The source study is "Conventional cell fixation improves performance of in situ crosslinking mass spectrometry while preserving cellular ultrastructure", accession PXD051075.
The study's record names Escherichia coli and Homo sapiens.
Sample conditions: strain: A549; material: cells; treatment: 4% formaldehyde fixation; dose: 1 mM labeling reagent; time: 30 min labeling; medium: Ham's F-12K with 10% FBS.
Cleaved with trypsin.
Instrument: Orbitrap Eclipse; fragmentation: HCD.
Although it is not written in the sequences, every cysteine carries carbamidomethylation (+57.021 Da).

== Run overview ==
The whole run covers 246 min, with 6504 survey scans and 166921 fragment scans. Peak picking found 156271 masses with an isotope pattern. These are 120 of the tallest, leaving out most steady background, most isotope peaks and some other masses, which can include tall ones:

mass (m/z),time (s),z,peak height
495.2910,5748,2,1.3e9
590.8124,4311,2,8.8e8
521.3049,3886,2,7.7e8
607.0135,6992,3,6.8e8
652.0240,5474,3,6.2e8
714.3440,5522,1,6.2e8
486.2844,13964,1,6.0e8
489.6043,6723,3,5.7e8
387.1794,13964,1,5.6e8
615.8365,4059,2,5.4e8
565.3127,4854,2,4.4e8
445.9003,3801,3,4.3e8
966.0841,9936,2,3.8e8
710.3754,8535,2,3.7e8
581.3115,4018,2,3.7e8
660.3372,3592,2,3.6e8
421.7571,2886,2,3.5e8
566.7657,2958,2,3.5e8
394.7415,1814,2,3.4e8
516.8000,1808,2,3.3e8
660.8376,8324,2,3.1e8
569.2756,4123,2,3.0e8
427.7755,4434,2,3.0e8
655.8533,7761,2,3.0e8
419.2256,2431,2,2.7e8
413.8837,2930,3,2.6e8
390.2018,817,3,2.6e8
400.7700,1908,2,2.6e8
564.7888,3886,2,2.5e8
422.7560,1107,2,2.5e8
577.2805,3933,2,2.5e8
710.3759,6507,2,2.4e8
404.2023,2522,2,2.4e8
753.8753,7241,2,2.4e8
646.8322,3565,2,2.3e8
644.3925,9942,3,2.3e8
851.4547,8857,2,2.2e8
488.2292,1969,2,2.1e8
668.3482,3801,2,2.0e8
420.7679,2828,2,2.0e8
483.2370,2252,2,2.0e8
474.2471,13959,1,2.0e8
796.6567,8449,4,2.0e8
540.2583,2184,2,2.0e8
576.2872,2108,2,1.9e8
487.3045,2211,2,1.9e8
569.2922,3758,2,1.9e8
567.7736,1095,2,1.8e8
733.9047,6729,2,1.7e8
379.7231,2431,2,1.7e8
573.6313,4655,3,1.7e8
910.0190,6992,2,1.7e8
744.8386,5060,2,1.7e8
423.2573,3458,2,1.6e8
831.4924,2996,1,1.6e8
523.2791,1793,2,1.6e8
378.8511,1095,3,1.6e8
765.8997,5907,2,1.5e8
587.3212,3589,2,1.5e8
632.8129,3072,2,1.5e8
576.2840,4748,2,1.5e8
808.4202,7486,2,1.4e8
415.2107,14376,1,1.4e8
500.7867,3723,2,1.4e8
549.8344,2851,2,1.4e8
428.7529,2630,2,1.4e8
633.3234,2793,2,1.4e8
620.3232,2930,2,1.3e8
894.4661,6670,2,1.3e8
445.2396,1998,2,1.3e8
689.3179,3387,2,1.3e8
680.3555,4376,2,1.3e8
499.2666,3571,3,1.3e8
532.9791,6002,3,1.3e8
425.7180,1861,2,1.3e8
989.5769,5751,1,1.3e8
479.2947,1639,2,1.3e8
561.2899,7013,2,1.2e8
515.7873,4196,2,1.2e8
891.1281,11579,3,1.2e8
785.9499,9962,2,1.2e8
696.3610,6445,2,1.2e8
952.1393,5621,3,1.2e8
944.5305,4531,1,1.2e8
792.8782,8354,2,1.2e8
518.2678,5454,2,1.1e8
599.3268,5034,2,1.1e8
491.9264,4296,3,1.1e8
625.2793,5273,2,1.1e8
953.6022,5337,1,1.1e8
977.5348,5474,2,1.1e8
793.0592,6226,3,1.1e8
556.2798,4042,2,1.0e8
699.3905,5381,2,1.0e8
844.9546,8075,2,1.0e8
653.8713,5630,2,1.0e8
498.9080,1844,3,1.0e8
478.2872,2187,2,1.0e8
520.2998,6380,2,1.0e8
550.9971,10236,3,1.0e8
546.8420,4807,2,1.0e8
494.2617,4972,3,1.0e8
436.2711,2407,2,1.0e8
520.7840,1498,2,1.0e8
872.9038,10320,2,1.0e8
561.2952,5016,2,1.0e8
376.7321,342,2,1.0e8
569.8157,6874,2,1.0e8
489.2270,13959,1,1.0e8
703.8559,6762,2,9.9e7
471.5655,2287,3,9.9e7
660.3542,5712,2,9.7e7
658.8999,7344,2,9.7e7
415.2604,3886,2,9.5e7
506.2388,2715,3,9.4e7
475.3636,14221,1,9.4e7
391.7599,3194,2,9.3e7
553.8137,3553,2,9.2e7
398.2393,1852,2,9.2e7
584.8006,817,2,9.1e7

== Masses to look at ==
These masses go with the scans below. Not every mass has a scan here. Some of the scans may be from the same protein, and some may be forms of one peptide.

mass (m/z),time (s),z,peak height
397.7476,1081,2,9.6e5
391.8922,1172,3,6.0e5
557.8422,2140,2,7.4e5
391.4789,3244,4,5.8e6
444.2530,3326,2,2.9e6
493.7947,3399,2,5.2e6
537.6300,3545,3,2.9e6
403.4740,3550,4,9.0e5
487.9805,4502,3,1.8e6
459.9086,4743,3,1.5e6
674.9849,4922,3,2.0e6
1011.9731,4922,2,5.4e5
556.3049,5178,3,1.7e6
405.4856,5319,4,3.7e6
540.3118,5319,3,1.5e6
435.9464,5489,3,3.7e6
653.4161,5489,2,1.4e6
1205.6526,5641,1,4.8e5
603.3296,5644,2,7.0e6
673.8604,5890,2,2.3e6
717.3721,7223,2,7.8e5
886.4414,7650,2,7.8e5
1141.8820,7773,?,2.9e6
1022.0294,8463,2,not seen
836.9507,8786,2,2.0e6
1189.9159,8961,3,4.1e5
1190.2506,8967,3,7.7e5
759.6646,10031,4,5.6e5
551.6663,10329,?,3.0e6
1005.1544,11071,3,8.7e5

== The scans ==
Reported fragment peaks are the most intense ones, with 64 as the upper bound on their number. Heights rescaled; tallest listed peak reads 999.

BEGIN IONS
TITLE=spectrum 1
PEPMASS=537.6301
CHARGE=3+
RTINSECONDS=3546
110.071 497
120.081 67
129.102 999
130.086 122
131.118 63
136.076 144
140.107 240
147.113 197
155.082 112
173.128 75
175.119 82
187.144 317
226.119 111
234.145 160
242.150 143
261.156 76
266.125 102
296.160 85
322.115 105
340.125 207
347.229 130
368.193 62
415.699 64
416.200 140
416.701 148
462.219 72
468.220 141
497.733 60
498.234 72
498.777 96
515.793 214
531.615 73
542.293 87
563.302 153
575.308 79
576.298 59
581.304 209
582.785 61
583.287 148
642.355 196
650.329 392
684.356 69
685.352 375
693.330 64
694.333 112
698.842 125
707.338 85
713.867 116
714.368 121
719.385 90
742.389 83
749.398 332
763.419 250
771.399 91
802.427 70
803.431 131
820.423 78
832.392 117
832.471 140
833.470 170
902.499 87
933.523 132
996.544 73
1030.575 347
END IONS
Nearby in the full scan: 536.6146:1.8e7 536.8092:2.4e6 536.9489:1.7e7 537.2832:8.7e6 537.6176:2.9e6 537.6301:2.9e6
Fragment annotation: imm H at 110.07 | y1-H2O at 129.10 | y1-NH3 at 130.09 | y1 at 147.11 | y2 at 234.15 | internal-SDH-H2O at 322.12 | internal-SDH at 340.13 | y3 at 347.23 | b7++ at 368.19 | internal-KSDH at 468.22 | y10++ at 515.79 | y5 at 563.30 | b5 at 581.30 | y13++ at 685.35 | y14++ at 749.40 | y7 at 763.42 | y9 at 933.52 | y10 at 1030.58
Suggested sequence: IKSDHPGISITDLSK - firm
Protein: FACT complex subunit SSRP1 (SSRP1, Q08945)

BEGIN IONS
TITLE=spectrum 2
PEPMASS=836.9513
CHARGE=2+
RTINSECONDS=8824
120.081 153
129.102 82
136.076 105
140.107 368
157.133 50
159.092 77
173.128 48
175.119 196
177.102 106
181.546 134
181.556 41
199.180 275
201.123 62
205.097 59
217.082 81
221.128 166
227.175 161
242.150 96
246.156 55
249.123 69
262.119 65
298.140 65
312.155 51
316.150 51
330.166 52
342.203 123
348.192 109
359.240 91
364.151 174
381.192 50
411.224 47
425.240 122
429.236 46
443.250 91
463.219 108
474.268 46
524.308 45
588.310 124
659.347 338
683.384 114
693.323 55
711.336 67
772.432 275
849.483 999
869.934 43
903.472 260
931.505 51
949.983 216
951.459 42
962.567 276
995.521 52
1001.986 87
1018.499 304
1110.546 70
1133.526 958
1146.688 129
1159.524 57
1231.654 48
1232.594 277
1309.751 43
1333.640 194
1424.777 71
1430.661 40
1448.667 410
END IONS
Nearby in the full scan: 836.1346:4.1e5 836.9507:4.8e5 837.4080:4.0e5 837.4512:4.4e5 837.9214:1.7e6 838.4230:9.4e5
Fragment annotation: imm F at 120.08 | imm Y at 136.08 | y1 at 175.12 | a2 at 221.13 | b2 at 249.12 | b3 at 364.15 | internal-DYK[+56.0262] at 463.22 | b5-H2O at 693.32 | b5 at 711.34 | y7 at 849.48 | y8 at 962.57 | y9 at 1146.69 | y10 at 1309.75 | y11 at 1424.78
Suggested sequence: TFDYK[+56.0262]IPYTTVLR - good
Protein: FACT complex subunit SSRP1 (SSRP1, Q08945)

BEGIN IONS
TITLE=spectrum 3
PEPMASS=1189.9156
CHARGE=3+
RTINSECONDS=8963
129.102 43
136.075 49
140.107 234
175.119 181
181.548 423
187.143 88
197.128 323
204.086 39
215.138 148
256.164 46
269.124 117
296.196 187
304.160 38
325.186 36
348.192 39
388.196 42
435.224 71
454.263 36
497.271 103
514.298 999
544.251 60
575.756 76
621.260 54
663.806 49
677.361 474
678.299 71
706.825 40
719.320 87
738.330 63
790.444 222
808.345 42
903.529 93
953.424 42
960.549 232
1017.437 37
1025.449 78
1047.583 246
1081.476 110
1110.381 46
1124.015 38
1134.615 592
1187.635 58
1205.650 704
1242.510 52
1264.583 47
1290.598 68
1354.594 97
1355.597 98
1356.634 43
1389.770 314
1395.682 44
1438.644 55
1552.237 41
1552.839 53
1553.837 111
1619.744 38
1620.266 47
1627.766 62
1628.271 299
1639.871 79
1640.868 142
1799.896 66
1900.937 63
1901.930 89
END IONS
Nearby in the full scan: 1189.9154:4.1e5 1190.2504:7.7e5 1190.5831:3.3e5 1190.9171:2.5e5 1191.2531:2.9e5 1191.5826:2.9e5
Fragment annotation: imm Y at 136.08 | y1 at 175.12 | a2 at 187.14 | b2-H2O at 197.13 | b2 at 215.14 | internal-K[+56.0262]A at 256.16 | internal-PGN at 269.12 | b3-H2O at 296.20 | y2 at 304.16 | internal-YK[+56.0262] at 348.19 | internal-SYK[+56.0262] at 435.22 | y4-NH3 at 497.27 | y4 at 514.30 | internal-PGNFQ at 544.25 | y5 at 677.36 | y6 at 790.44 | y7 at 903.53 | y8 at 960.55 | y9 at 1047.58 | b20-NH3++ at 1081.48 | y10 at 1134.62 | y11-H2O at 1187.64 | y11 at 1205.65 | y12 at 1389.77 | y13 at 1552.84 | y29++ at 1627.77 | y14 at 1639.87 | y14 13C at 1640.87 | y15 at 1799.90 | y16 at 1900.94 | y16 13C at 1901.93
Suggested sequence: ITVPGNFQGHSGAQCITCSYK[+56.0262]ASSGLLYPLER - good
Protein: FACT complex subunit SSRP1 (SSRP1, Q08945)

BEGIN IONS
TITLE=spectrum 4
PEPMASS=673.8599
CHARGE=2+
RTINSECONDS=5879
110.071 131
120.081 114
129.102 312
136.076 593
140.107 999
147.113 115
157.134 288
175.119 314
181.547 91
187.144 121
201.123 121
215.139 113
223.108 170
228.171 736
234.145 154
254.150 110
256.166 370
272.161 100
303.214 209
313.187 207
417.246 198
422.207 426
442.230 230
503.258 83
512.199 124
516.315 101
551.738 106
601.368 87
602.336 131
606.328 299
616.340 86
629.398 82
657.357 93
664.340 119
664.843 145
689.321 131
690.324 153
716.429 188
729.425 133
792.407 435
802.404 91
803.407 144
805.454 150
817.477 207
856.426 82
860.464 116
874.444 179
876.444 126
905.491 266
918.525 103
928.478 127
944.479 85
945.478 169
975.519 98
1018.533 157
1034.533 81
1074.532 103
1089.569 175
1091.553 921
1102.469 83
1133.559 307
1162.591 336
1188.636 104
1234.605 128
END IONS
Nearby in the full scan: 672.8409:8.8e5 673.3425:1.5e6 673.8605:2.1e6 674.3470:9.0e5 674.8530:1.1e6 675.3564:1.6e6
Fragment annotation: y1-H2O at 129.10 | y1 at 147.11 | a1 at 157.13 | a2 at 228.17 | y2 at 234.15 | b2 at 256.17 | b3 at 313.19 | y4 at 422.21 | b4 at 442.23 | y5 at 606.33 | y6 at 792.41 | y7 at 905.49 | y8 at 1034.53 | y9-NH3 at 1074.53 | y9 at 1091.55 | y10 at 1162.59
Suggested sequence: K[+56.0262]AGEIWK[+56.0262]GMSK - good
Protein: FACT complex subunit SSRP1 (SSRP1, Q08945)

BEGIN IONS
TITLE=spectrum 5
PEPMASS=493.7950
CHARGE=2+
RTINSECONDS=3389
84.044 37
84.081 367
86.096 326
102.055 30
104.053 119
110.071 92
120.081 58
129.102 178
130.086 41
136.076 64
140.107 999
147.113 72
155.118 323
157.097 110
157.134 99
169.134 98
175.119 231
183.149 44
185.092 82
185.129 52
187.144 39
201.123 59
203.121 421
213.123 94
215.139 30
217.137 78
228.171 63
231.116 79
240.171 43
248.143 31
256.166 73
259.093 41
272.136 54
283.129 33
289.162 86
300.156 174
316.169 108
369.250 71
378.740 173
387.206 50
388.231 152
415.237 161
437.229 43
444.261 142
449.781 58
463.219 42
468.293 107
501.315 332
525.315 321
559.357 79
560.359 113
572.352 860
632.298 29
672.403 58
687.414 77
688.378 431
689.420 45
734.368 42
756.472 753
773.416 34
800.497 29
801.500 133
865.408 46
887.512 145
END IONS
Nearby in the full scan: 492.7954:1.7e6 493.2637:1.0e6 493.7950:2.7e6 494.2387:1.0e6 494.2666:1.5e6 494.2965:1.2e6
Fragment annotation: imm L/I at 86.10 | imm M at 104.05 | internal-AL-CO at 157.13 | y1 at 175.12 | internal-AL at 185.13 | a2 at 203.12 | internal-K[+56.0262]A-CO at 228.17 | b2 at 231.12 | internal-K[+56.0262]A at 256.17 | y2-NH3 at 272.14 | y2 at 289.16 | internal-MK[+56.0262] at 316.17 | internal-K[+56.0262]AL at 369.25 | y6++ at 378.74 | internal-MK[+56.0262]A at 387.21 | y3 at 388.23 | b3 at 415.24 | y7++ at 444.26 | y4 at 501.32 | y5 at 572.35 | y6 at 756.47 | y7 at 887.51
Suggested sequence: VMK[+56.0262]ALVNR - good
Protein: FACT complex subunit SSRP1 (SSRP1, Q08945)

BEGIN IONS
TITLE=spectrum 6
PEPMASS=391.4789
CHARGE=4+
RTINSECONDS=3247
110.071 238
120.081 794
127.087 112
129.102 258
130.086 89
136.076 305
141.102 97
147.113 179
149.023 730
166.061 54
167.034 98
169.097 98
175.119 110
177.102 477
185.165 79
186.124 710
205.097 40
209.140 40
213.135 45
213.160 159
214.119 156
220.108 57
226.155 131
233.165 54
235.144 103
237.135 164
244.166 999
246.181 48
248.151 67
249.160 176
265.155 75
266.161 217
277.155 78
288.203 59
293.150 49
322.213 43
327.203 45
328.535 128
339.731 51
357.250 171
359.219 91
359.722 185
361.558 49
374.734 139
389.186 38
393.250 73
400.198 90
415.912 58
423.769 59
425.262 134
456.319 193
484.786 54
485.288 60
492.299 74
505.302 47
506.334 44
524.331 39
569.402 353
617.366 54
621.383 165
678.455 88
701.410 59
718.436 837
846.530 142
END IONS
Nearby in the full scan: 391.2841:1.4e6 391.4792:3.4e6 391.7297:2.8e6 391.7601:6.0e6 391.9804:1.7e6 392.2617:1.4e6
Fragment annotation: imm H at 110.07 | imm F at 120.08 | imm Y at 136.08 | y1 at 175.12 | a2 at 177.10 | b2 at 205.10 | y3++ at 213.14 | y2 at 288.20 | y8+++ at 328.54 | y6++ at 359.72 | y9+++ at 361.56 | internal-YVH at 400.20 | y10+++ at 415.91 | y7++ at 423.77 | y3 at 425.26 | y8++ at 492.30 | y4 at 524.33 | y5 at 621.38 | y6-NH3 at 701.41 | y6 at 718.44 | y7 at 846.53
Suggested sequence: GFIYVHKPPVHIR - firm
Protein: FACT complex subunit SSRP1 (SSRP1, Q08945)

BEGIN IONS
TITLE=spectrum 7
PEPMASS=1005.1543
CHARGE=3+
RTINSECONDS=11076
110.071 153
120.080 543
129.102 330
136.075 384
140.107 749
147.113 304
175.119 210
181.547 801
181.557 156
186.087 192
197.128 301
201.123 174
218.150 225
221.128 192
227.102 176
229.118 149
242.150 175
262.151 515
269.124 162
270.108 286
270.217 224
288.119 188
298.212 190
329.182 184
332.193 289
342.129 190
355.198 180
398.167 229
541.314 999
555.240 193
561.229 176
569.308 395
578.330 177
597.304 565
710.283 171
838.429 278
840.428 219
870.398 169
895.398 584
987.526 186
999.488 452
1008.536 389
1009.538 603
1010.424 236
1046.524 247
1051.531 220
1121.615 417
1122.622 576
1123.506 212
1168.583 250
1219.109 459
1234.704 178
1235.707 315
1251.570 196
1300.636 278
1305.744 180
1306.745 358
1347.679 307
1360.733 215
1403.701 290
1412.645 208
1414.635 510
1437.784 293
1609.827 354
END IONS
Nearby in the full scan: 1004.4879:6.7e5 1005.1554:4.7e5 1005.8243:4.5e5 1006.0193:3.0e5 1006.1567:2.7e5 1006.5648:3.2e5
Fragment annotation: none made
Suggested sequence: no peptide assigned

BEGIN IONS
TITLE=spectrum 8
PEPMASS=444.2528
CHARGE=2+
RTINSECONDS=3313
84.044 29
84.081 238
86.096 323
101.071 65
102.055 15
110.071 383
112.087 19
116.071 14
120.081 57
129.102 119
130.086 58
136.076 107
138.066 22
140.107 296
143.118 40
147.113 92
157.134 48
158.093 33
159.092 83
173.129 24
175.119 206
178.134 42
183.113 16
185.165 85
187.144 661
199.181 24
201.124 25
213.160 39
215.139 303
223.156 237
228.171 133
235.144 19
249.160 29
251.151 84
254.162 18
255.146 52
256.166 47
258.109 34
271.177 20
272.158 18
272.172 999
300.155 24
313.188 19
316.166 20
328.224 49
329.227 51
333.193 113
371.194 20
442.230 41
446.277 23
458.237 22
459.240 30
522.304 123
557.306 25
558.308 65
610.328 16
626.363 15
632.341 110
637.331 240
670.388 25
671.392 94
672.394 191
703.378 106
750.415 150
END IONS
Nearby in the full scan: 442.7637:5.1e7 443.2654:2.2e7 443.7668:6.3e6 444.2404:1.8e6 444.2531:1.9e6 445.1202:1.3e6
Against scan 4, the neutral mass is about 459.21 Da lighter. Shared peaks include that scan's b2, b3, b4 and y1. Shifted by that mass: scan 4's y6 to 333.19 (y2 here), y7 to 446.28 (y3 here), y9 to 632.34 (y5 here), y10 to 703.38 (y6 here).
Fragment annotation: imm E-H2O at 84.04 | imm K-NH3 at 84.08 | imm L/I at 86.10 | imm E at 102.06 | y1-H2O at 129.10 | y1-NH3 at 130.09 | y1 at 147.11 | a1 at 157.13 | imm W at 159.09 | a2 at 228.17 | b2 at 256.17 | b3 at 313.19 | y2-NH3 at 316.17 | y2 at 333.19 | b4 at 442.23 | y3 at 446.28 | y4-H2O at 557.31 | y5 at 632.34 | y6 at 703.38
Suggested sequence: K[+56.0262]AGEIWK - fair
Protein: FACT complex subunit SSRP1 (SSRP1, Q08945), if the peptide is right

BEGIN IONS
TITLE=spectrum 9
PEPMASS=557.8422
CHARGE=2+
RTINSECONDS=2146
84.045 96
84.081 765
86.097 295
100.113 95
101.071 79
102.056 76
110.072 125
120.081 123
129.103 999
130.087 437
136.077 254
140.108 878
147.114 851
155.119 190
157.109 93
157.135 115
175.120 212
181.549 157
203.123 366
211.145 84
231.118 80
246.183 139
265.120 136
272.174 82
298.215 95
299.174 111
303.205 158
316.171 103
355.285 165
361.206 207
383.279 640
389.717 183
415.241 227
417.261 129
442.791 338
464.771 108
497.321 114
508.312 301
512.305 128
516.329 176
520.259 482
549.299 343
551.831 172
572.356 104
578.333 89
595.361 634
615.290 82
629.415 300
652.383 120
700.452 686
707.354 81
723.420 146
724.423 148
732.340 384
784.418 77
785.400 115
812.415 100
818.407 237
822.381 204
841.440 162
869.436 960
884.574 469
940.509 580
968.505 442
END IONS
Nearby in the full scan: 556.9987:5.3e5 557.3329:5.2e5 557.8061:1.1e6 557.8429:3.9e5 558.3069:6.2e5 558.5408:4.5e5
Relative to scan 5, this peptide measures about 128.09 Da heavier. The peaks in common include that scan's b2 and b3. Moved by the same mass: scan 5's y2 to 417.26 (y3 here), y3 to 516.33 (y4 here), y4 to 629.42 (y5 here), y5 to 700.45 (y6 here), y6 to 884.57 (y7 here).
Fragment annotation: imm K-NH3 at 84.08 | imm L/I at 86.10 | y1-H2O at 129.10 | y1-NH3 at 130.09 | y1 at 147.11 | a2 at 203.12 | b2 at 231.12 | b3 at 415.24 | y3 at 417.26 | y7++ at 442.79 | y8++ at 508.31 | y4 at 516.33 | y5 at 629.42 | y6 at 700.45 | y7 at 884.57
Suggested sequence: VMK[+56.0262]ALVNRK - good
Protein: FACT complex subunit SSRP1 (SSRP1, Q08945)

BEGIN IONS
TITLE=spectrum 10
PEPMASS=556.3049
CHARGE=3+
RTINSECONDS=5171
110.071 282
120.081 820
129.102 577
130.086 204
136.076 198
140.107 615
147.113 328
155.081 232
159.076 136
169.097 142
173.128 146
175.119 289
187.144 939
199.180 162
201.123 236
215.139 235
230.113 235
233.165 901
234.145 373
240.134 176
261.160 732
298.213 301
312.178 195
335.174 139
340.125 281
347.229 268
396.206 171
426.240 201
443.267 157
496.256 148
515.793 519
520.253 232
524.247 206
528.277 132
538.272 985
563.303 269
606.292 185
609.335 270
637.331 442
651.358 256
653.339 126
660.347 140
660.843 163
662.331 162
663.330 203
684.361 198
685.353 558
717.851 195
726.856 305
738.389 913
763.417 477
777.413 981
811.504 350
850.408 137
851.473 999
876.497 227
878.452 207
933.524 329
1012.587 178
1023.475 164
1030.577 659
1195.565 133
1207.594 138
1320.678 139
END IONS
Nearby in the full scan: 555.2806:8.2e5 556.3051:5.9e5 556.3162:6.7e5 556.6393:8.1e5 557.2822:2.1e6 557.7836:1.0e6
Relative to scan 1, the neutral mass is about 56.02 Da heavier. Recurring here: that scan's y2, y3, y5, y7, y9, y10, y10++ and y13++. Moved by the same mass, divided by the ion's charge: that scan's b5 to 637.33, b7++ to 396.21, y14++ to 777.41.
Fragment annotation: imm H at 110.07 | y1-H2O at 129.10 | y1-NH3 at 130.09 | y1 at 147.11 | y2 at 234.15 | b2 at 298.21 | internal-SDH at 340.13 | y3 at 347.23 | b7++ at 396.21 | y10++ at 515.79 | internal-K[+56.0262]SDH at 524.25 | y5 at 563.30 | a5 at 609.34 | b5 at 637.33 | b12++ at 660.84 | y13++ at 685.35 | y7 at 763.42 | y14++ at 777.41 | y8 at 876.50 | y9 at 933.52 | y10 at 1030.58 | b12 at 1320.68
Suggested sequence: IK[+56.0262]SDHPGISITDLSK - good
Protein: FACT complex subunit SSRP1 (SSRP1, Q08945)

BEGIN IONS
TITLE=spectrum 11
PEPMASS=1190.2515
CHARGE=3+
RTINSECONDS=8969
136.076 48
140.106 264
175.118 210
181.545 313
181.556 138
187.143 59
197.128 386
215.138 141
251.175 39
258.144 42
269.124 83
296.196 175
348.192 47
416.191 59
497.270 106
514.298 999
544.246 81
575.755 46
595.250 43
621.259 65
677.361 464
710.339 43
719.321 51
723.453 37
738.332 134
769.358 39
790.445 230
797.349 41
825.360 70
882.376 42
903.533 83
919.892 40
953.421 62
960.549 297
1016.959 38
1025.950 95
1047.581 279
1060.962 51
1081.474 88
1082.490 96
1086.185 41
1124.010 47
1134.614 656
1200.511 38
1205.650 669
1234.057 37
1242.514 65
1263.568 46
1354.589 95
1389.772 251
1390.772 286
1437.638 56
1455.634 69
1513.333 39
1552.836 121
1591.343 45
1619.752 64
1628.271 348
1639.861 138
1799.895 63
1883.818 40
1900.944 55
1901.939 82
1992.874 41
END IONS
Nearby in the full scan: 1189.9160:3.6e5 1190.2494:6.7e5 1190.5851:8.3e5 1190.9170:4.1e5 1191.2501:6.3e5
Fragment annotation: imm Y at 136.08 | y1 at 175.12 | a2 at 187.14 | b2-H2O at 197.13 | b2 at 215.14 | internal-SGL at 258.14 | internal-PGN at 269.12 | b3-H2O at 296.20 | internal-YK[+56.0262] at 348.19 | internal-PGNF at 416.19 | y4-NH3 at 497.27 | y4 at 514.30 | internal-PGNFQ at 544.25 | internal-CSYK[+56.0262] at 595.25 | y5 at 677.36 | y6 at 790.45 | y7 at 903.53 | y8 at 960.55 | y9 at 1047.58 | b20-NH3++ at 1081.47 | y10 at 1134.61 | y11 at 1205.65 | y12 at 1389.77 | y12 13C at 1390.77 | y13 at 1552.84 | y14 at 1639.86 | y15 at 1799.90 | y16 at 1900.94 | y16 13C at 1901.94
Suggested sequence: ITVPGNFQGHSGAQCITCSYK[+56.0262]ASSGLLYPLER isolated at M+1 - speculative
Protein: FACT complex subunit SSRP1 (SSRP1, Q08945), if the peptide is right

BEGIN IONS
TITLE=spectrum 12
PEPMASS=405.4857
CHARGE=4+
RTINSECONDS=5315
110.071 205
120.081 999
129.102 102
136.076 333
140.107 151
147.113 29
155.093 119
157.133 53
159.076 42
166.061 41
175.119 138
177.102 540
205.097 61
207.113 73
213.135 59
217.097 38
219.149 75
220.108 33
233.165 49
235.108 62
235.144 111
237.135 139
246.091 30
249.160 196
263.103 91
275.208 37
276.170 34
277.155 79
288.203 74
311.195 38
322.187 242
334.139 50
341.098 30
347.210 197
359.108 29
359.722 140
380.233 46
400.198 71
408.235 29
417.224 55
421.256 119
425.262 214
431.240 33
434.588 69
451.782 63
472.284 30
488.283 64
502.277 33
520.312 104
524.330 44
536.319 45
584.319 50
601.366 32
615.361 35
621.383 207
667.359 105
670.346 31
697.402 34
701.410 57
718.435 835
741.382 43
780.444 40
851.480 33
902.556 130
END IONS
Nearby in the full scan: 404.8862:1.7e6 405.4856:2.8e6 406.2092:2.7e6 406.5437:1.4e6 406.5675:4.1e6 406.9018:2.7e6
Against scan 6, this peptide measures about 56.03 Da heavier. The peaks in common include that scan's y1, y2, y3, y3++, y4, y5, y6 and y6++. Moved by the same mass, divided by the ion's charge: that scan's y7 to 902.56, y7++ to 451.78, y8++ to 520.31, y8+++ to 347.21, y9+++ to 380.23.
Fragment annotation: imm H at 110.07 | imm F at 120.08 | imm Y at 136.08 | y1 at 175.12 | a2 at 177.10 | b2 at 205.10 | y3++ at 213.14 | internal-VH at 237.14 | internal-IY-CO at 249.16 | internal-IY at 277.16 | y2 at 288.20 | y5++ at 311.20 | internal-HK[+56.0262] at 322.19 | y8+++ at 347.21 | y6++ at 359.72 | y9+++ at 380.23 | internal-YVH at 400.20 | y3-NH3 at 408.24 | internal-VHK[+56.0262] at 421.26 | y3 at 425.26 | internal-PPVH at 431.24 | y10+++ at 434.59 | y7++ at 451.78 | y11+++ at 472.28 | y8++ at 520.31 | y4 at 524.33 | internal-YVHK[+56.0262] at 584.32 | y5 at 621.38 | y6-NH3 at 701.41 | y6 at 718.44 | y7 at 902.56
Suggested sequence: GFIYVHK[+56.0262]PPVHIR - good
Protein: FACT complex subunit SSRP1 (SSRP1, Q08945)

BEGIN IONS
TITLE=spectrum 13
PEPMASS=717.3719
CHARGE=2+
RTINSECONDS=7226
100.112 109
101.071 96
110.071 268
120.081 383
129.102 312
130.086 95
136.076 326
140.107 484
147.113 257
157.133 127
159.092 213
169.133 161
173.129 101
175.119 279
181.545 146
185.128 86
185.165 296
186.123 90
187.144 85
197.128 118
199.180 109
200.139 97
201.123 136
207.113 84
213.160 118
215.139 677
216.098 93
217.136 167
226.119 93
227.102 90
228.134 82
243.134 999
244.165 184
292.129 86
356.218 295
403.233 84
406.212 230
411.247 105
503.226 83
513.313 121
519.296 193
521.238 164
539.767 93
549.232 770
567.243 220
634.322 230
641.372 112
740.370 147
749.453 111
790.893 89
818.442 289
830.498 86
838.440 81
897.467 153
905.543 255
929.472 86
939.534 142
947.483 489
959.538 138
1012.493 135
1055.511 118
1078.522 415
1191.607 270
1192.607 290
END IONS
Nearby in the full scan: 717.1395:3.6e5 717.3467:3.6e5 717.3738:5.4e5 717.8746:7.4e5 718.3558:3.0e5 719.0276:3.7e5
Fragment annotation: y1-H2O at 129.10 | y1-NH3 at 130.09 | y1 at 147.11 | a2 at 215.14 | b2 at 243.13 | b3 at 356.22 | y3 at 406.21 | y4 at 519.30 | y8++ at 539.77 | y5 at 634.32 | y6 at 818.44 | y7-H2O at 929.47 | y7 at 947.48 | y8 at 1078.52 | y9 at 1191.61 | y9 13C at 1192.61
Suggested sequence: LELMEK[+56.0262]DLCVK - good
Protein: FACT complex subunit SSRP1 (SSRP1, Q08945)

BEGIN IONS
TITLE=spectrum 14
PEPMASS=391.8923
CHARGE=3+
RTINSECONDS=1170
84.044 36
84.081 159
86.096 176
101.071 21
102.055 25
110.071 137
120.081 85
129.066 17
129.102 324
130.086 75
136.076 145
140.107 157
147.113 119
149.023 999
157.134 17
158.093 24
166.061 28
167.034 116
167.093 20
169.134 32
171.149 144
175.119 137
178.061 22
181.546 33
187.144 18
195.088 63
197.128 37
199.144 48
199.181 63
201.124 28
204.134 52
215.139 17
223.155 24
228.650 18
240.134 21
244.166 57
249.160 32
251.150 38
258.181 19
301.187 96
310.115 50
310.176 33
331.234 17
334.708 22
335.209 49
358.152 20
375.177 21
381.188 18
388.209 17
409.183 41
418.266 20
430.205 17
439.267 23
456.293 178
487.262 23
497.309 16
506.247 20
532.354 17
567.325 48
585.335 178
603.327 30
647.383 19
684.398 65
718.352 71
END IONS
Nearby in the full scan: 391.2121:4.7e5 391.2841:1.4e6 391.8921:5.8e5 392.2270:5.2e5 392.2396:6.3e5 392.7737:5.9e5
Fragment annotation: imm K-NH3 at 84.08 | imm L/I at 86.10 | imm H at 110.07 | y1-H2O at 129.10 | y1-NH3 at 130.09 | imm Y at 136.08 | y1 at 147.11 | a2 at 199.18 | y2 at 310.18 | y5 at 603.33 | y6 at 718.35
Suggested sequence: LLTKN[+0.9840]GHVYK - fair
Protein: FACT complex subunit SSRP1 (SSRP1, Q08945), if the peptide is right

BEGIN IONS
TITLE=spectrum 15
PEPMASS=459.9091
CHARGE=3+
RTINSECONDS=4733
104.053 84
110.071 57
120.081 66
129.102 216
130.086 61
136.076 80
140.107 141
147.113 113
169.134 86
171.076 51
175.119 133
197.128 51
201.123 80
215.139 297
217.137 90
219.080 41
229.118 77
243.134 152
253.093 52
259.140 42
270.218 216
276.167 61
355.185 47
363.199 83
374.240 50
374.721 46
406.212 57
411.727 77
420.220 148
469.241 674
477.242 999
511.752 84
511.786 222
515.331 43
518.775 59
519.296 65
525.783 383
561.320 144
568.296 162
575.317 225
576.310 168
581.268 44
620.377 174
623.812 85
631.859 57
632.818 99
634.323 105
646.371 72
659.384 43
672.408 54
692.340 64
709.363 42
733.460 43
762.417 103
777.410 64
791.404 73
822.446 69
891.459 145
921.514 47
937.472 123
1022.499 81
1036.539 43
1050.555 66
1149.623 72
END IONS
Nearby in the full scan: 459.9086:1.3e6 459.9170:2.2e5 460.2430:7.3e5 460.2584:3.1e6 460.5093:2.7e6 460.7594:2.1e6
Relative to scan 13, the neutral mass is about 56.02 Da lighter. Shared peaks include that scan's b2, y1, y3, y4 and y5. Shifted by that mass, divided by the ion's charge: that scan's y6 to 762.42, y7 to 891.46, y8 to 1022.50, y8++ to 511.75.
Fragment annotation: imm M at 104.05 | y1-H2O at 129.10 | y1-NH3 at 130.09 | y1 at 147.11 | a2 at 215.14 | b2 at 243.13 | y3 at 406.21 | y8++ at 511.75 | y4 at 519.30 | y9++ at 568.30 | y10-H2O++ at 623.81 | y10++ at 632.82 | y5 at 634.32 | y6 at 762.42 | y7 at 891.46 | y8 at 1022.50
Suggested sequence: LELMEKDLCVK - firm
Protein: FACT complex subunit SSRP1 (SSRP1, Q08945)
Probably mixed in: LDKSQIHDIVLVGGSTR/4 at m/z 460.26, with y1 at 175.12 | b2 at 229.12 | y2 at 276.17 | y3 at 363.20 | y4 at 420.22 | y5 at 477.24 | y6 at 576.31 | b7 at 822.45 | b8 at 937.47 | b9 at 1050.56 | b10 at 1149.62

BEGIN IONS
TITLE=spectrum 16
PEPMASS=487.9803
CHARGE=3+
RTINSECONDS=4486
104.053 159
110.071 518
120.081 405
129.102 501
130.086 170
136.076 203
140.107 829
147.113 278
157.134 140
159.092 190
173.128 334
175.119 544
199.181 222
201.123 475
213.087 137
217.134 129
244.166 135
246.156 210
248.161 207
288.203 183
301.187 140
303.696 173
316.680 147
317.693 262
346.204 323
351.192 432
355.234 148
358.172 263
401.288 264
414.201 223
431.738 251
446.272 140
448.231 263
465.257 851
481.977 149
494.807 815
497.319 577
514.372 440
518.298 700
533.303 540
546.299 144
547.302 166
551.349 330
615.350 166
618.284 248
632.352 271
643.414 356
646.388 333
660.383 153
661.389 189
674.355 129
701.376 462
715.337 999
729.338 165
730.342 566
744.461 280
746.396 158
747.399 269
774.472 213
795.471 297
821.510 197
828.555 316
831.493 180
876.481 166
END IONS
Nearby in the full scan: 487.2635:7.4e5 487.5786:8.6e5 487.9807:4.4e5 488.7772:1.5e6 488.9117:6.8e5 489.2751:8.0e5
Fragment annotation: imm H at 110.07 | b2-NH3++ at 120.08 | y1-H2O at 129.10 | y1-NH3 at 130.09 | y1 at 147.11 | y2 at 248.16 | b6++ at 317.69 | b7++ at 346.20 | internal-GLK[+56.0262] at 355.23 | parent-H2O+++ at 481.98 | b9++ at 494.81 | b5 at 497.32 | b10++ at 551.35 | y7 at 828.56
Suggested sequence: RVALGHGLK[+56.0262]LLTK - good
Protein: FACT complex subunit SSRP1 (SSRP1, Q08945)

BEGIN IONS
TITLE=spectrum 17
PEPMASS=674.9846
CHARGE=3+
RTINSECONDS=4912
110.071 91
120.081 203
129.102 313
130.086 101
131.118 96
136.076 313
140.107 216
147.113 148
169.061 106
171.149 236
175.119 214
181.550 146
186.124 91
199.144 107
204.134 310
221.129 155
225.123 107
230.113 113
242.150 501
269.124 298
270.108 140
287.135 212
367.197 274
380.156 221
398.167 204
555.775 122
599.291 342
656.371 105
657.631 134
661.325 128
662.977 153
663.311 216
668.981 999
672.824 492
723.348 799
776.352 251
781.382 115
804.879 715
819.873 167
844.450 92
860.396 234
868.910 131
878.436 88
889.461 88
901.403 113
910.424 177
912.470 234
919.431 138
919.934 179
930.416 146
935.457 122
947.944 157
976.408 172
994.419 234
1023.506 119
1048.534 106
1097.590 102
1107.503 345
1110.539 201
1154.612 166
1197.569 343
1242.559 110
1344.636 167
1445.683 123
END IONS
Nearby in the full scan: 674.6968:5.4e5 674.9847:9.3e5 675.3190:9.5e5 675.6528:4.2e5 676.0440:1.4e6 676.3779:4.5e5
Fragment annotation: imm F at 120.08 | y1-H2O at 129.10 | y1-NH3 at 130.09 | imm Y at 136.08 | y1 at 147.11 | b2-NH3 at 169.06 | y2-H2O at 186.12 | y2 at 204.13 | internal-TQ at 230.11 | b3-H2O at 269.12 | b3-NH3 at 270.11 | b3 at 287.14 | y3 at 367.20 | b4-NH3 at 398.17 | y9++ at 555.78 | y10++ at 599.29 | parent-H2O+++ at 668.98 | y11++ at 672.82 | y12++ at 723.35 | y6 at 781.38 | y13++ at 804.88 | b14-H2O++ at 819.87 | y14-NH3++ at 860.40 | y14++ at 868.91 | b15-H2O++ at 901.40 | y7 at 910.42 | y15++ at 919.43 | y15++ 13C at 919.93 | y16++ at 947.94 | y8 at 1023.51 | y9 at 1110.54 | y10 at 1197.57 | b11 at 1242.56 | y11 at 1344.64 | y12 at 1445.68
Suggested sequence: QGTQYTFSSIEREEYGK - firm
Protein: FACT complex subunit SSRP1 (SSRP1, Q08945)

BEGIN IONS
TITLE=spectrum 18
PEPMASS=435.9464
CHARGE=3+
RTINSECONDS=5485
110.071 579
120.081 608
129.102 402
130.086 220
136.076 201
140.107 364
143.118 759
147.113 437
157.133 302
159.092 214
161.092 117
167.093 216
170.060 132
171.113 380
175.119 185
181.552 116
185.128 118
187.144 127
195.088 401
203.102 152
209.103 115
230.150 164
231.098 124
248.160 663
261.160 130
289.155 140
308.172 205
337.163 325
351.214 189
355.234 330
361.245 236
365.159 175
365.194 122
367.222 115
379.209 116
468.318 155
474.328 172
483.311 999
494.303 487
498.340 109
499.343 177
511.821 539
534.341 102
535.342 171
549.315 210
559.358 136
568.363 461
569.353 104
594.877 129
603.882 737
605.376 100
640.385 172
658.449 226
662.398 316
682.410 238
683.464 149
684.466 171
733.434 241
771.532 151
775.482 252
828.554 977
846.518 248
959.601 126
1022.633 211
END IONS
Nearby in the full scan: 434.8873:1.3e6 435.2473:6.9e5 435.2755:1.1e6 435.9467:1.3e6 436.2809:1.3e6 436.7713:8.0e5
Against scan 16, this peptide measures about 156.10 Da lighter. Shared peaks include that scan's y1, y2 and y7.
Fragment annotation: imm H at 110.07 | y1-H2O at 129.10 | y1-NH3 at 130.09 | a2 at 143.12 | y1 at 147.11 | internal-AL-CO at 157.13 | internal-GH-CO at 167.09 | b2 at 171.11 | internal-AL at 185.13 | internal-GH at 195.09 | y2-H2O at 230.15 | y2 at 248.16 | internal-LGH at 308.17 | internal-GLK[+56.0262] at 355.23 | y3 at 361.25 | internal-LGHG at 365.19 | internal-ALGH at 379.21 | internal-GLK[+56.0262]L at 468.32 | y4 at 474.33 | y8++ at 483.31 | y9++ at 511.82 | y10-H2O++ at 559.36 | y10++ at 568.36 | y11-H2O++ at 594.88 | y11++ at 603.88 | y5 at 658.45 | y6 at 771.53 | y7 at 828.55 | y9 at 1022.63
Suggested sequence: VALGHGLK[+56.0262]LLTK - good
Protein: FACT complex subunit SSRP1 (SSRP1, Q08945)

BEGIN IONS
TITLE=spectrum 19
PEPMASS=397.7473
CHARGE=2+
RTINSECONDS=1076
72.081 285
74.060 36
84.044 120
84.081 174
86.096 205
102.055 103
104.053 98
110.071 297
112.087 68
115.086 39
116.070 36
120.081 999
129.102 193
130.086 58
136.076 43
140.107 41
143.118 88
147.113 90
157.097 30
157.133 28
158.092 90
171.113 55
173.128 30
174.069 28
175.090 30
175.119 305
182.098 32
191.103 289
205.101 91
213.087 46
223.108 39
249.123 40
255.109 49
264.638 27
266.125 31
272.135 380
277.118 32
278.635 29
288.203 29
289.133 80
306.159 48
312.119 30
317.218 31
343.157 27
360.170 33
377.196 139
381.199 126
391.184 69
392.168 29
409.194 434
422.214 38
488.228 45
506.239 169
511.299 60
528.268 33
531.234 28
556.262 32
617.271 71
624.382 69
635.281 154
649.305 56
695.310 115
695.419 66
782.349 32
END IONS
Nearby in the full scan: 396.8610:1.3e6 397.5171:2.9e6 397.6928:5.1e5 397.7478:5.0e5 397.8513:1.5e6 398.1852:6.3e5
Against scan 18, the neutral mass is about 511.34 Da lighter. Shared peaks include that scan's b2 and y1. Moved by the same mass: that scan's y7 to 317.22 (y3 here), y9 to 511.30 (y5 here).
Fragment annotation: imm V at 72.08 | imm K-NH3 at 84.08 | imm L/I at 86.10 | imm H at 110.07 | y1-H2O at 129.10 | y1-NH3 at 130.09 | a2 at 143.12 | y1 at 147.11 | b2 at 171.11 | y3 at 317.22 | y5 at 511.30 | y6 at 624.38 | y7 at 695.42
Suggested sequence: VALGHGLK - firm
Protein: FACT complex subunit SSRP1 (SSRP1, Q08945)

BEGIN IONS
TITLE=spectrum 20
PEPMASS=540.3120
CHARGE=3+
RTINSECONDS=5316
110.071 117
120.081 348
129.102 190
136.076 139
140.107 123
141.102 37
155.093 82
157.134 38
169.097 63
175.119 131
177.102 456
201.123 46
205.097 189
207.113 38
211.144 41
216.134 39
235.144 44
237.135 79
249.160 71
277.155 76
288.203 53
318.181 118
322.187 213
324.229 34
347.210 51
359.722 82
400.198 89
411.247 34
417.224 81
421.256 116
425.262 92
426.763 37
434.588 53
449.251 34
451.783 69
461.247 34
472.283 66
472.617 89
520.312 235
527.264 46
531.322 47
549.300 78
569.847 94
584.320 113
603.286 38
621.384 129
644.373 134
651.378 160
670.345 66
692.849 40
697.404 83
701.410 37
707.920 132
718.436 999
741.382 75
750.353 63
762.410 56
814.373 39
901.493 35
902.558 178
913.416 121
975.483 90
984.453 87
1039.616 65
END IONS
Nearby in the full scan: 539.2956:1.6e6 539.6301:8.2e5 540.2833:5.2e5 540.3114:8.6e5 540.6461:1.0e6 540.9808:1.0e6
Same neutral mass as scan 12, in a different charge state and at about the same time. The peaks in common include scan 12's y5, y6, y6++, y7, y7++, y8++, y10+++ and y11+++.
Fragment annotation: imm H at 110.07 | imm F at 120.08 | imm Y at 136.08 | y1 at 175.12 | a2 at 177.10 | b2 at 205.10 | internal-VH at 237.14 | internal-IY-CO at 249.16 | internal-IY at 277.16 | y2 at 288.20 | b3 at 318.18 | internal-HK[+56.0262] at 322.19 | y6++ at 359.72 | internal-YVH at 400.20 | internal-VHK[+56.0262] at 421.26 | y3 at 425.26 | y10+++ at 434.59 | y7++ at 451.78 | y11+++ at 472.28 | y11+++ 13C at 472.62 | y8++ at 520.31 | y9++ at 569.85 | internal-YVHK[+56.0262] at 584.32 | y5 at 621.38 | y10++ at 651.38 | y6-NH3 at 701.41 | y11++ at 707.92 | y6 at 718.44 | b7 at 901.49 | y7 at 902.56 | y8 at 1039.62
Suggested sequence: GFIYVHK[+56.0262]PPVHIR - good
Protein: FACT complex subunit SSRP1 (SSRP1, Q08945)

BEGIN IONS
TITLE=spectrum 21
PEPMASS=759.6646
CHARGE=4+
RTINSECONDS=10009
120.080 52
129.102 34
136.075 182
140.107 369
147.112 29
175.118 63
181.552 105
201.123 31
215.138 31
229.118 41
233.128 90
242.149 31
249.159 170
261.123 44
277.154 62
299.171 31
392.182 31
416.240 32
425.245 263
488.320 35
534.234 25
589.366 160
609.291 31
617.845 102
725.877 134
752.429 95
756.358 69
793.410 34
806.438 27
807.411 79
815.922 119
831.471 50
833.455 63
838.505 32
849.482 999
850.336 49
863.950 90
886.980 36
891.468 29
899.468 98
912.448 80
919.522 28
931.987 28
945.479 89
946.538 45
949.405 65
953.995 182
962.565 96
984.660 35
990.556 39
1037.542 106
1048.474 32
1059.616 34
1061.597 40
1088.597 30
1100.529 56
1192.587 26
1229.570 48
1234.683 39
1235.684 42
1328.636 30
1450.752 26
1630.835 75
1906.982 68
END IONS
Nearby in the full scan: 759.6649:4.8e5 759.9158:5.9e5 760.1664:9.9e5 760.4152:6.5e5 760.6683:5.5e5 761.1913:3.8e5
Fragment annotation: imm F at 120.08 | imm Y at 136.08 | y1 at 175.12 | internal-TV at 201.12 | internal-YP-CO at 233.13 | internal-GK[+56.0262] at 242.15 | a2 at 249.16 | internal-YP at 261.12 | b2 at 277.15 | y7-H2O++ at 416.24 | y7++ at 425.25 | y4 at 488.32 | y5 at 589.37 | y6 at 752.43 | b13++ at 806.44 | y7-H2O at 831.47 | y7 at 849.48 | b14++ at 863.95 | b15++ at 945.48 | y8 at 962.57 | b16++ at 1037.54
Suggested sequence: IYPTFLHLHGK[+56.0262]TFDYK[+56.0262]IPYTTVLR - speculative
Protein: FACT complex subunit SSRP1 (SSRP1, Q08945), if the peptide is right

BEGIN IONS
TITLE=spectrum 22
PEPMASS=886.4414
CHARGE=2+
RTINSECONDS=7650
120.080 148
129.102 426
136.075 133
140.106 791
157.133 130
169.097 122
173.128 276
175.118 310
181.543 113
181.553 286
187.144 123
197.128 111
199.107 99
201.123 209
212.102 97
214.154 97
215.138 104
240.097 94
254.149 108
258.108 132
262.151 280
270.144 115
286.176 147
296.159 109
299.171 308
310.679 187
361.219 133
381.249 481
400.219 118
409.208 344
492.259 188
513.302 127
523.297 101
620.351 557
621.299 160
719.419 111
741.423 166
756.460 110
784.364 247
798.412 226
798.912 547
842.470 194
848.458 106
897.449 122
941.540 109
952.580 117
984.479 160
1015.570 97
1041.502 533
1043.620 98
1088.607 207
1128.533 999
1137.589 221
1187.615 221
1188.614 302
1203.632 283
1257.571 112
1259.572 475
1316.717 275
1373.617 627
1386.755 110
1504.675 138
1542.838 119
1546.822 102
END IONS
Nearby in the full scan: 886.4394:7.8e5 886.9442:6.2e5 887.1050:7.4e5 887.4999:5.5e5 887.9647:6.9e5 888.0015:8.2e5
Fragment annotation: imm Y at 136.08 | y1 at 175.12 | a2 at 187.14 | b2-H2O at 197.13 | b2 at 215.14 | y2 at 262.15 | y3 at 361.22 | b3-H2O at 381.25 | internal-TK[+56.0262]N at 400.22 | y4 at 492.26 | b4 at 513.30 | y5 at 621.30 | y6 at 784.36 | y7 at 897.45 | y8 at 984.48 | y9 at 1041.50 | y10 at 1128.53 | y11 at 1259.57 | y12 at 1373.62
Suggested sequence: LTK[+56.0262]NMSGSLYEMVSR - good
Protein: FACT complex subunit SSRP1 (SSRP1, Q08945)

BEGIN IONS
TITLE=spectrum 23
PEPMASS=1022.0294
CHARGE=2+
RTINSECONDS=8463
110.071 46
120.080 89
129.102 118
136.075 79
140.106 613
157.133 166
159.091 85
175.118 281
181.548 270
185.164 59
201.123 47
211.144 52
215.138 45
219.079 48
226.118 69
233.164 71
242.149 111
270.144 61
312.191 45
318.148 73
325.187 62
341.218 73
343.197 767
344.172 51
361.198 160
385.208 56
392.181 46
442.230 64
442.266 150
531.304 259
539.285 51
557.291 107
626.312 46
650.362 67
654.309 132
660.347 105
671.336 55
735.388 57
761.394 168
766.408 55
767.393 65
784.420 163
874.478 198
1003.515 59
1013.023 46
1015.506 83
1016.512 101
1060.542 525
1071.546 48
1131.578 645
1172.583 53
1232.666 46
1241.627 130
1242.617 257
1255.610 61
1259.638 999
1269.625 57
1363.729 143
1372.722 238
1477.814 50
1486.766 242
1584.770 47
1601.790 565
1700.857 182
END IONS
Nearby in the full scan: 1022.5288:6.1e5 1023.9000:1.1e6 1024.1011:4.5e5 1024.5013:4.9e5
Fragment annotation: imm W at 159.09 | y1 at 175.12 | internal-LT at 215.14 | internal-GK[+56.0262] at 242.15 | b3-H2O at 325.19 | internal-GK[+56.0262]V at 341.22 | b3 at 343.20 | y2-NH3 at 344.17 | y2 at 361.20 | internal-VDNI at 442.23 | b4 at 442.27 | y4 at 531.30 | b5-H2O at 539.29 | b5 at 557.29 | b6-NH3 at 654.31 | y5 at 660.35 | b6 at 671.34 | y6 at 761.39 | b7-H2O at 766.41 | b7-NH3 at 767.39 | b7 at 784.42 | y7 at 874.48 | y8 at 1003.52 | parent-H2O++ at 1013.02 | y9 at 1060.54 | y10 at 1131.58 | y11-H2O at 1241.63 | y11-NH3 at 1242.62 | y11 at 1259.64 | y12 at 1372.72 | y13 at 1486.77 | y14-NH3 at 1584.77 | y14 at 1601.79 | y15 at 1700.86
Suggested sequence: TGK[+56.0262]VDNIQAGELTEGIWR - good
Protein: FACT complex subunit SSRP1 (SSRP1, Q08945)

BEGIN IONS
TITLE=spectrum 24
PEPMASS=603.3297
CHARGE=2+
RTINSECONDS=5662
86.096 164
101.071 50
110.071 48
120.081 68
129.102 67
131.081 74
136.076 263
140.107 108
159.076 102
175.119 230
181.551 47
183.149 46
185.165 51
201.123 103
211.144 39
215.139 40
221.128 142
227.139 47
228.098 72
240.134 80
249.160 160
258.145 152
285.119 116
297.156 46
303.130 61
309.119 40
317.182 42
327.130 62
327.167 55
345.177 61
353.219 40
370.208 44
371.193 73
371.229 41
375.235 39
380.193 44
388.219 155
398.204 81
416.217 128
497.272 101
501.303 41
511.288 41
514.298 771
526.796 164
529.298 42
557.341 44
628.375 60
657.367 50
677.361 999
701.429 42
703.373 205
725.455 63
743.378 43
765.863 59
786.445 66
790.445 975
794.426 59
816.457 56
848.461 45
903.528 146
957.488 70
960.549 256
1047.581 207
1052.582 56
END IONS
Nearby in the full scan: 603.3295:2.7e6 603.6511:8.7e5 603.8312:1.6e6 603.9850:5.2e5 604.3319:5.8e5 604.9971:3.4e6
Compared with scan 3, this peptide measures about 2362.08 Da lighter. Shared peaks include scan 3's y1, y4, y5, y6, y7, y8 and y9.
Fragment annotation: imm L/I at 86.10 | a2 at 131.08 | imm Y at 136.08 | b2 at 159.08 | y1 at 175.12 | internal-PL-CO at 183.15 | internal-PL at 211.14 | b3-H2O at 228.10 | internal-SGL-H2O at 240.13 | internal-SGL at 258.15 | b4-H2O at 285.12 | b4 at 303.13 | internal-SSGL at 345.18 | internal-SGLL at 371.23 | a5 at 388.22 | b5-H2O at 398.20 | b5 at 416.22 | y4-NH3 at 497.27 | a6 at 501.30 | b6-H2O at 511.29 | y4 at 514.30 | b6 at 529.30 | y5 at 677.36 | y6 at 790.45 | y7 at 903.53 | y8 at 960.55 | y9 at 1047.58
Suggested sequence: ASSGLLYPLER - firm
Protein: FACT complex subunit SSRP1 (SSRP1, Q08945)

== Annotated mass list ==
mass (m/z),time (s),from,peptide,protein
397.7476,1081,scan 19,VALGHGLK,SSRP1
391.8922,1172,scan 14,LLTKN[+0.9840]GHVYK (uncertain),"SSRP1, if the peptide is right"
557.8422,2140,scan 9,VMK[+56.0262]ALVNRK,SSRP1
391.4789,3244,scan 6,GFIYVHKPPVHIR,SSRP1
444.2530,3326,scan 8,K[+56.0262]AGEIWK (uncertain),"SSRP1, if the peptide is right"
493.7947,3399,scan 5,VMK[+56.0262]ALVNR,SSRP1
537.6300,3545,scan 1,IKSDHPGISITDLSK,SSRP1
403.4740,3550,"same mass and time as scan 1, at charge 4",IKSDHPGISITDLSK,SSRP1
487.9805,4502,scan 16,RVALGHGLK[+56.0262]LLTK,SSRP1
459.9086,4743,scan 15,LELMEKDLCVK,SSRP1
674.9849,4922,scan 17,QGTQYTFSSIEREEYGK,SSRP1
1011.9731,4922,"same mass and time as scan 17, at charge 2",QGTQYTFSSIEREEYGK,SSRP1
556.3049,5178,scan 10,IK[+56.0262]SDHPGISITDLSK,SSRP1
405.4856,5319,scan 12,GFIYVHK[+56.0262]PPVHIR,SSRP1
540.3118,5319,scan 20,GFIYVHK[+56.0262]PPVHIR,SSRP1
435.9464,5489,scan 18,VALGHGLK[+56.0262]LLTK,SSRP1
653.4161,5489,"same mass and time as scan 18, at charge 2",VALGHGLK[+56.0262]LLTK,SSRP1
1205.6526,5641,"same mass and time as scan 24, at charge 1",ASSGLLYPLER,SSRP1
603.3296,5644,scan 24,ASSGLLYPLER,SSRP1
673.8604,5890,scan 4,K[+56.0262]AGEIWK[+56.0262]GMSK,SSRP1
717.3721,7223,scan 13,LELMEK[+56.0262]DLCVK,SSRP1
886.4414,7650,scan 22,LTK[+56.0262]NMSGSLYEMVSR,SSRP1
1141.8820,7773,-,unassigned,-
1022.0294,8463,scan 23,TGK[+56.0262]VDNIQAGELTEGIWR,SSRP1
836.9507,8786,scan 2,TFDYK[+56.0262]IPYTTVLR,SSRP1
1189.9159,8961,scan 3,ITVPGNFQGHSGAQCITCSYK[+56.0262]ASSGLLYPLER,SSRP1
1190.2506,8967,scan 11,ITVPGNFQGHSGAQCITCSYK[+56.0262]ASSGLLYPLER isolated at M+1 (only a guess),"SSRP1, if the peptide is right"
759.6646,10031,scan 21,IYPTFLHLHGK[+56.0262]TFDYK[+56.0262]IPYTTVLR (only a guess),"SSRP1, if the peptide is right"
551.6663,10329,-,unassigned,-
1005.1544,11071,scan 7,unassigned,-

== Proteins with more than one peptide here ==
- Scans 1, 2, 3, 4, 5, 6, 9, 10, 12, 13, 15, 16, 17, 18, 19, 20, 22, 23 and 24: 15 peptides of FACT complex subunit SSRP1 (SSRP1, Q08945). These scans cover residues 37-67, 95-105, 229-241, 302-370, 397-413 and 565-590 of its 709 residues. Scans 8, 11, 14 and 21 may belong here too.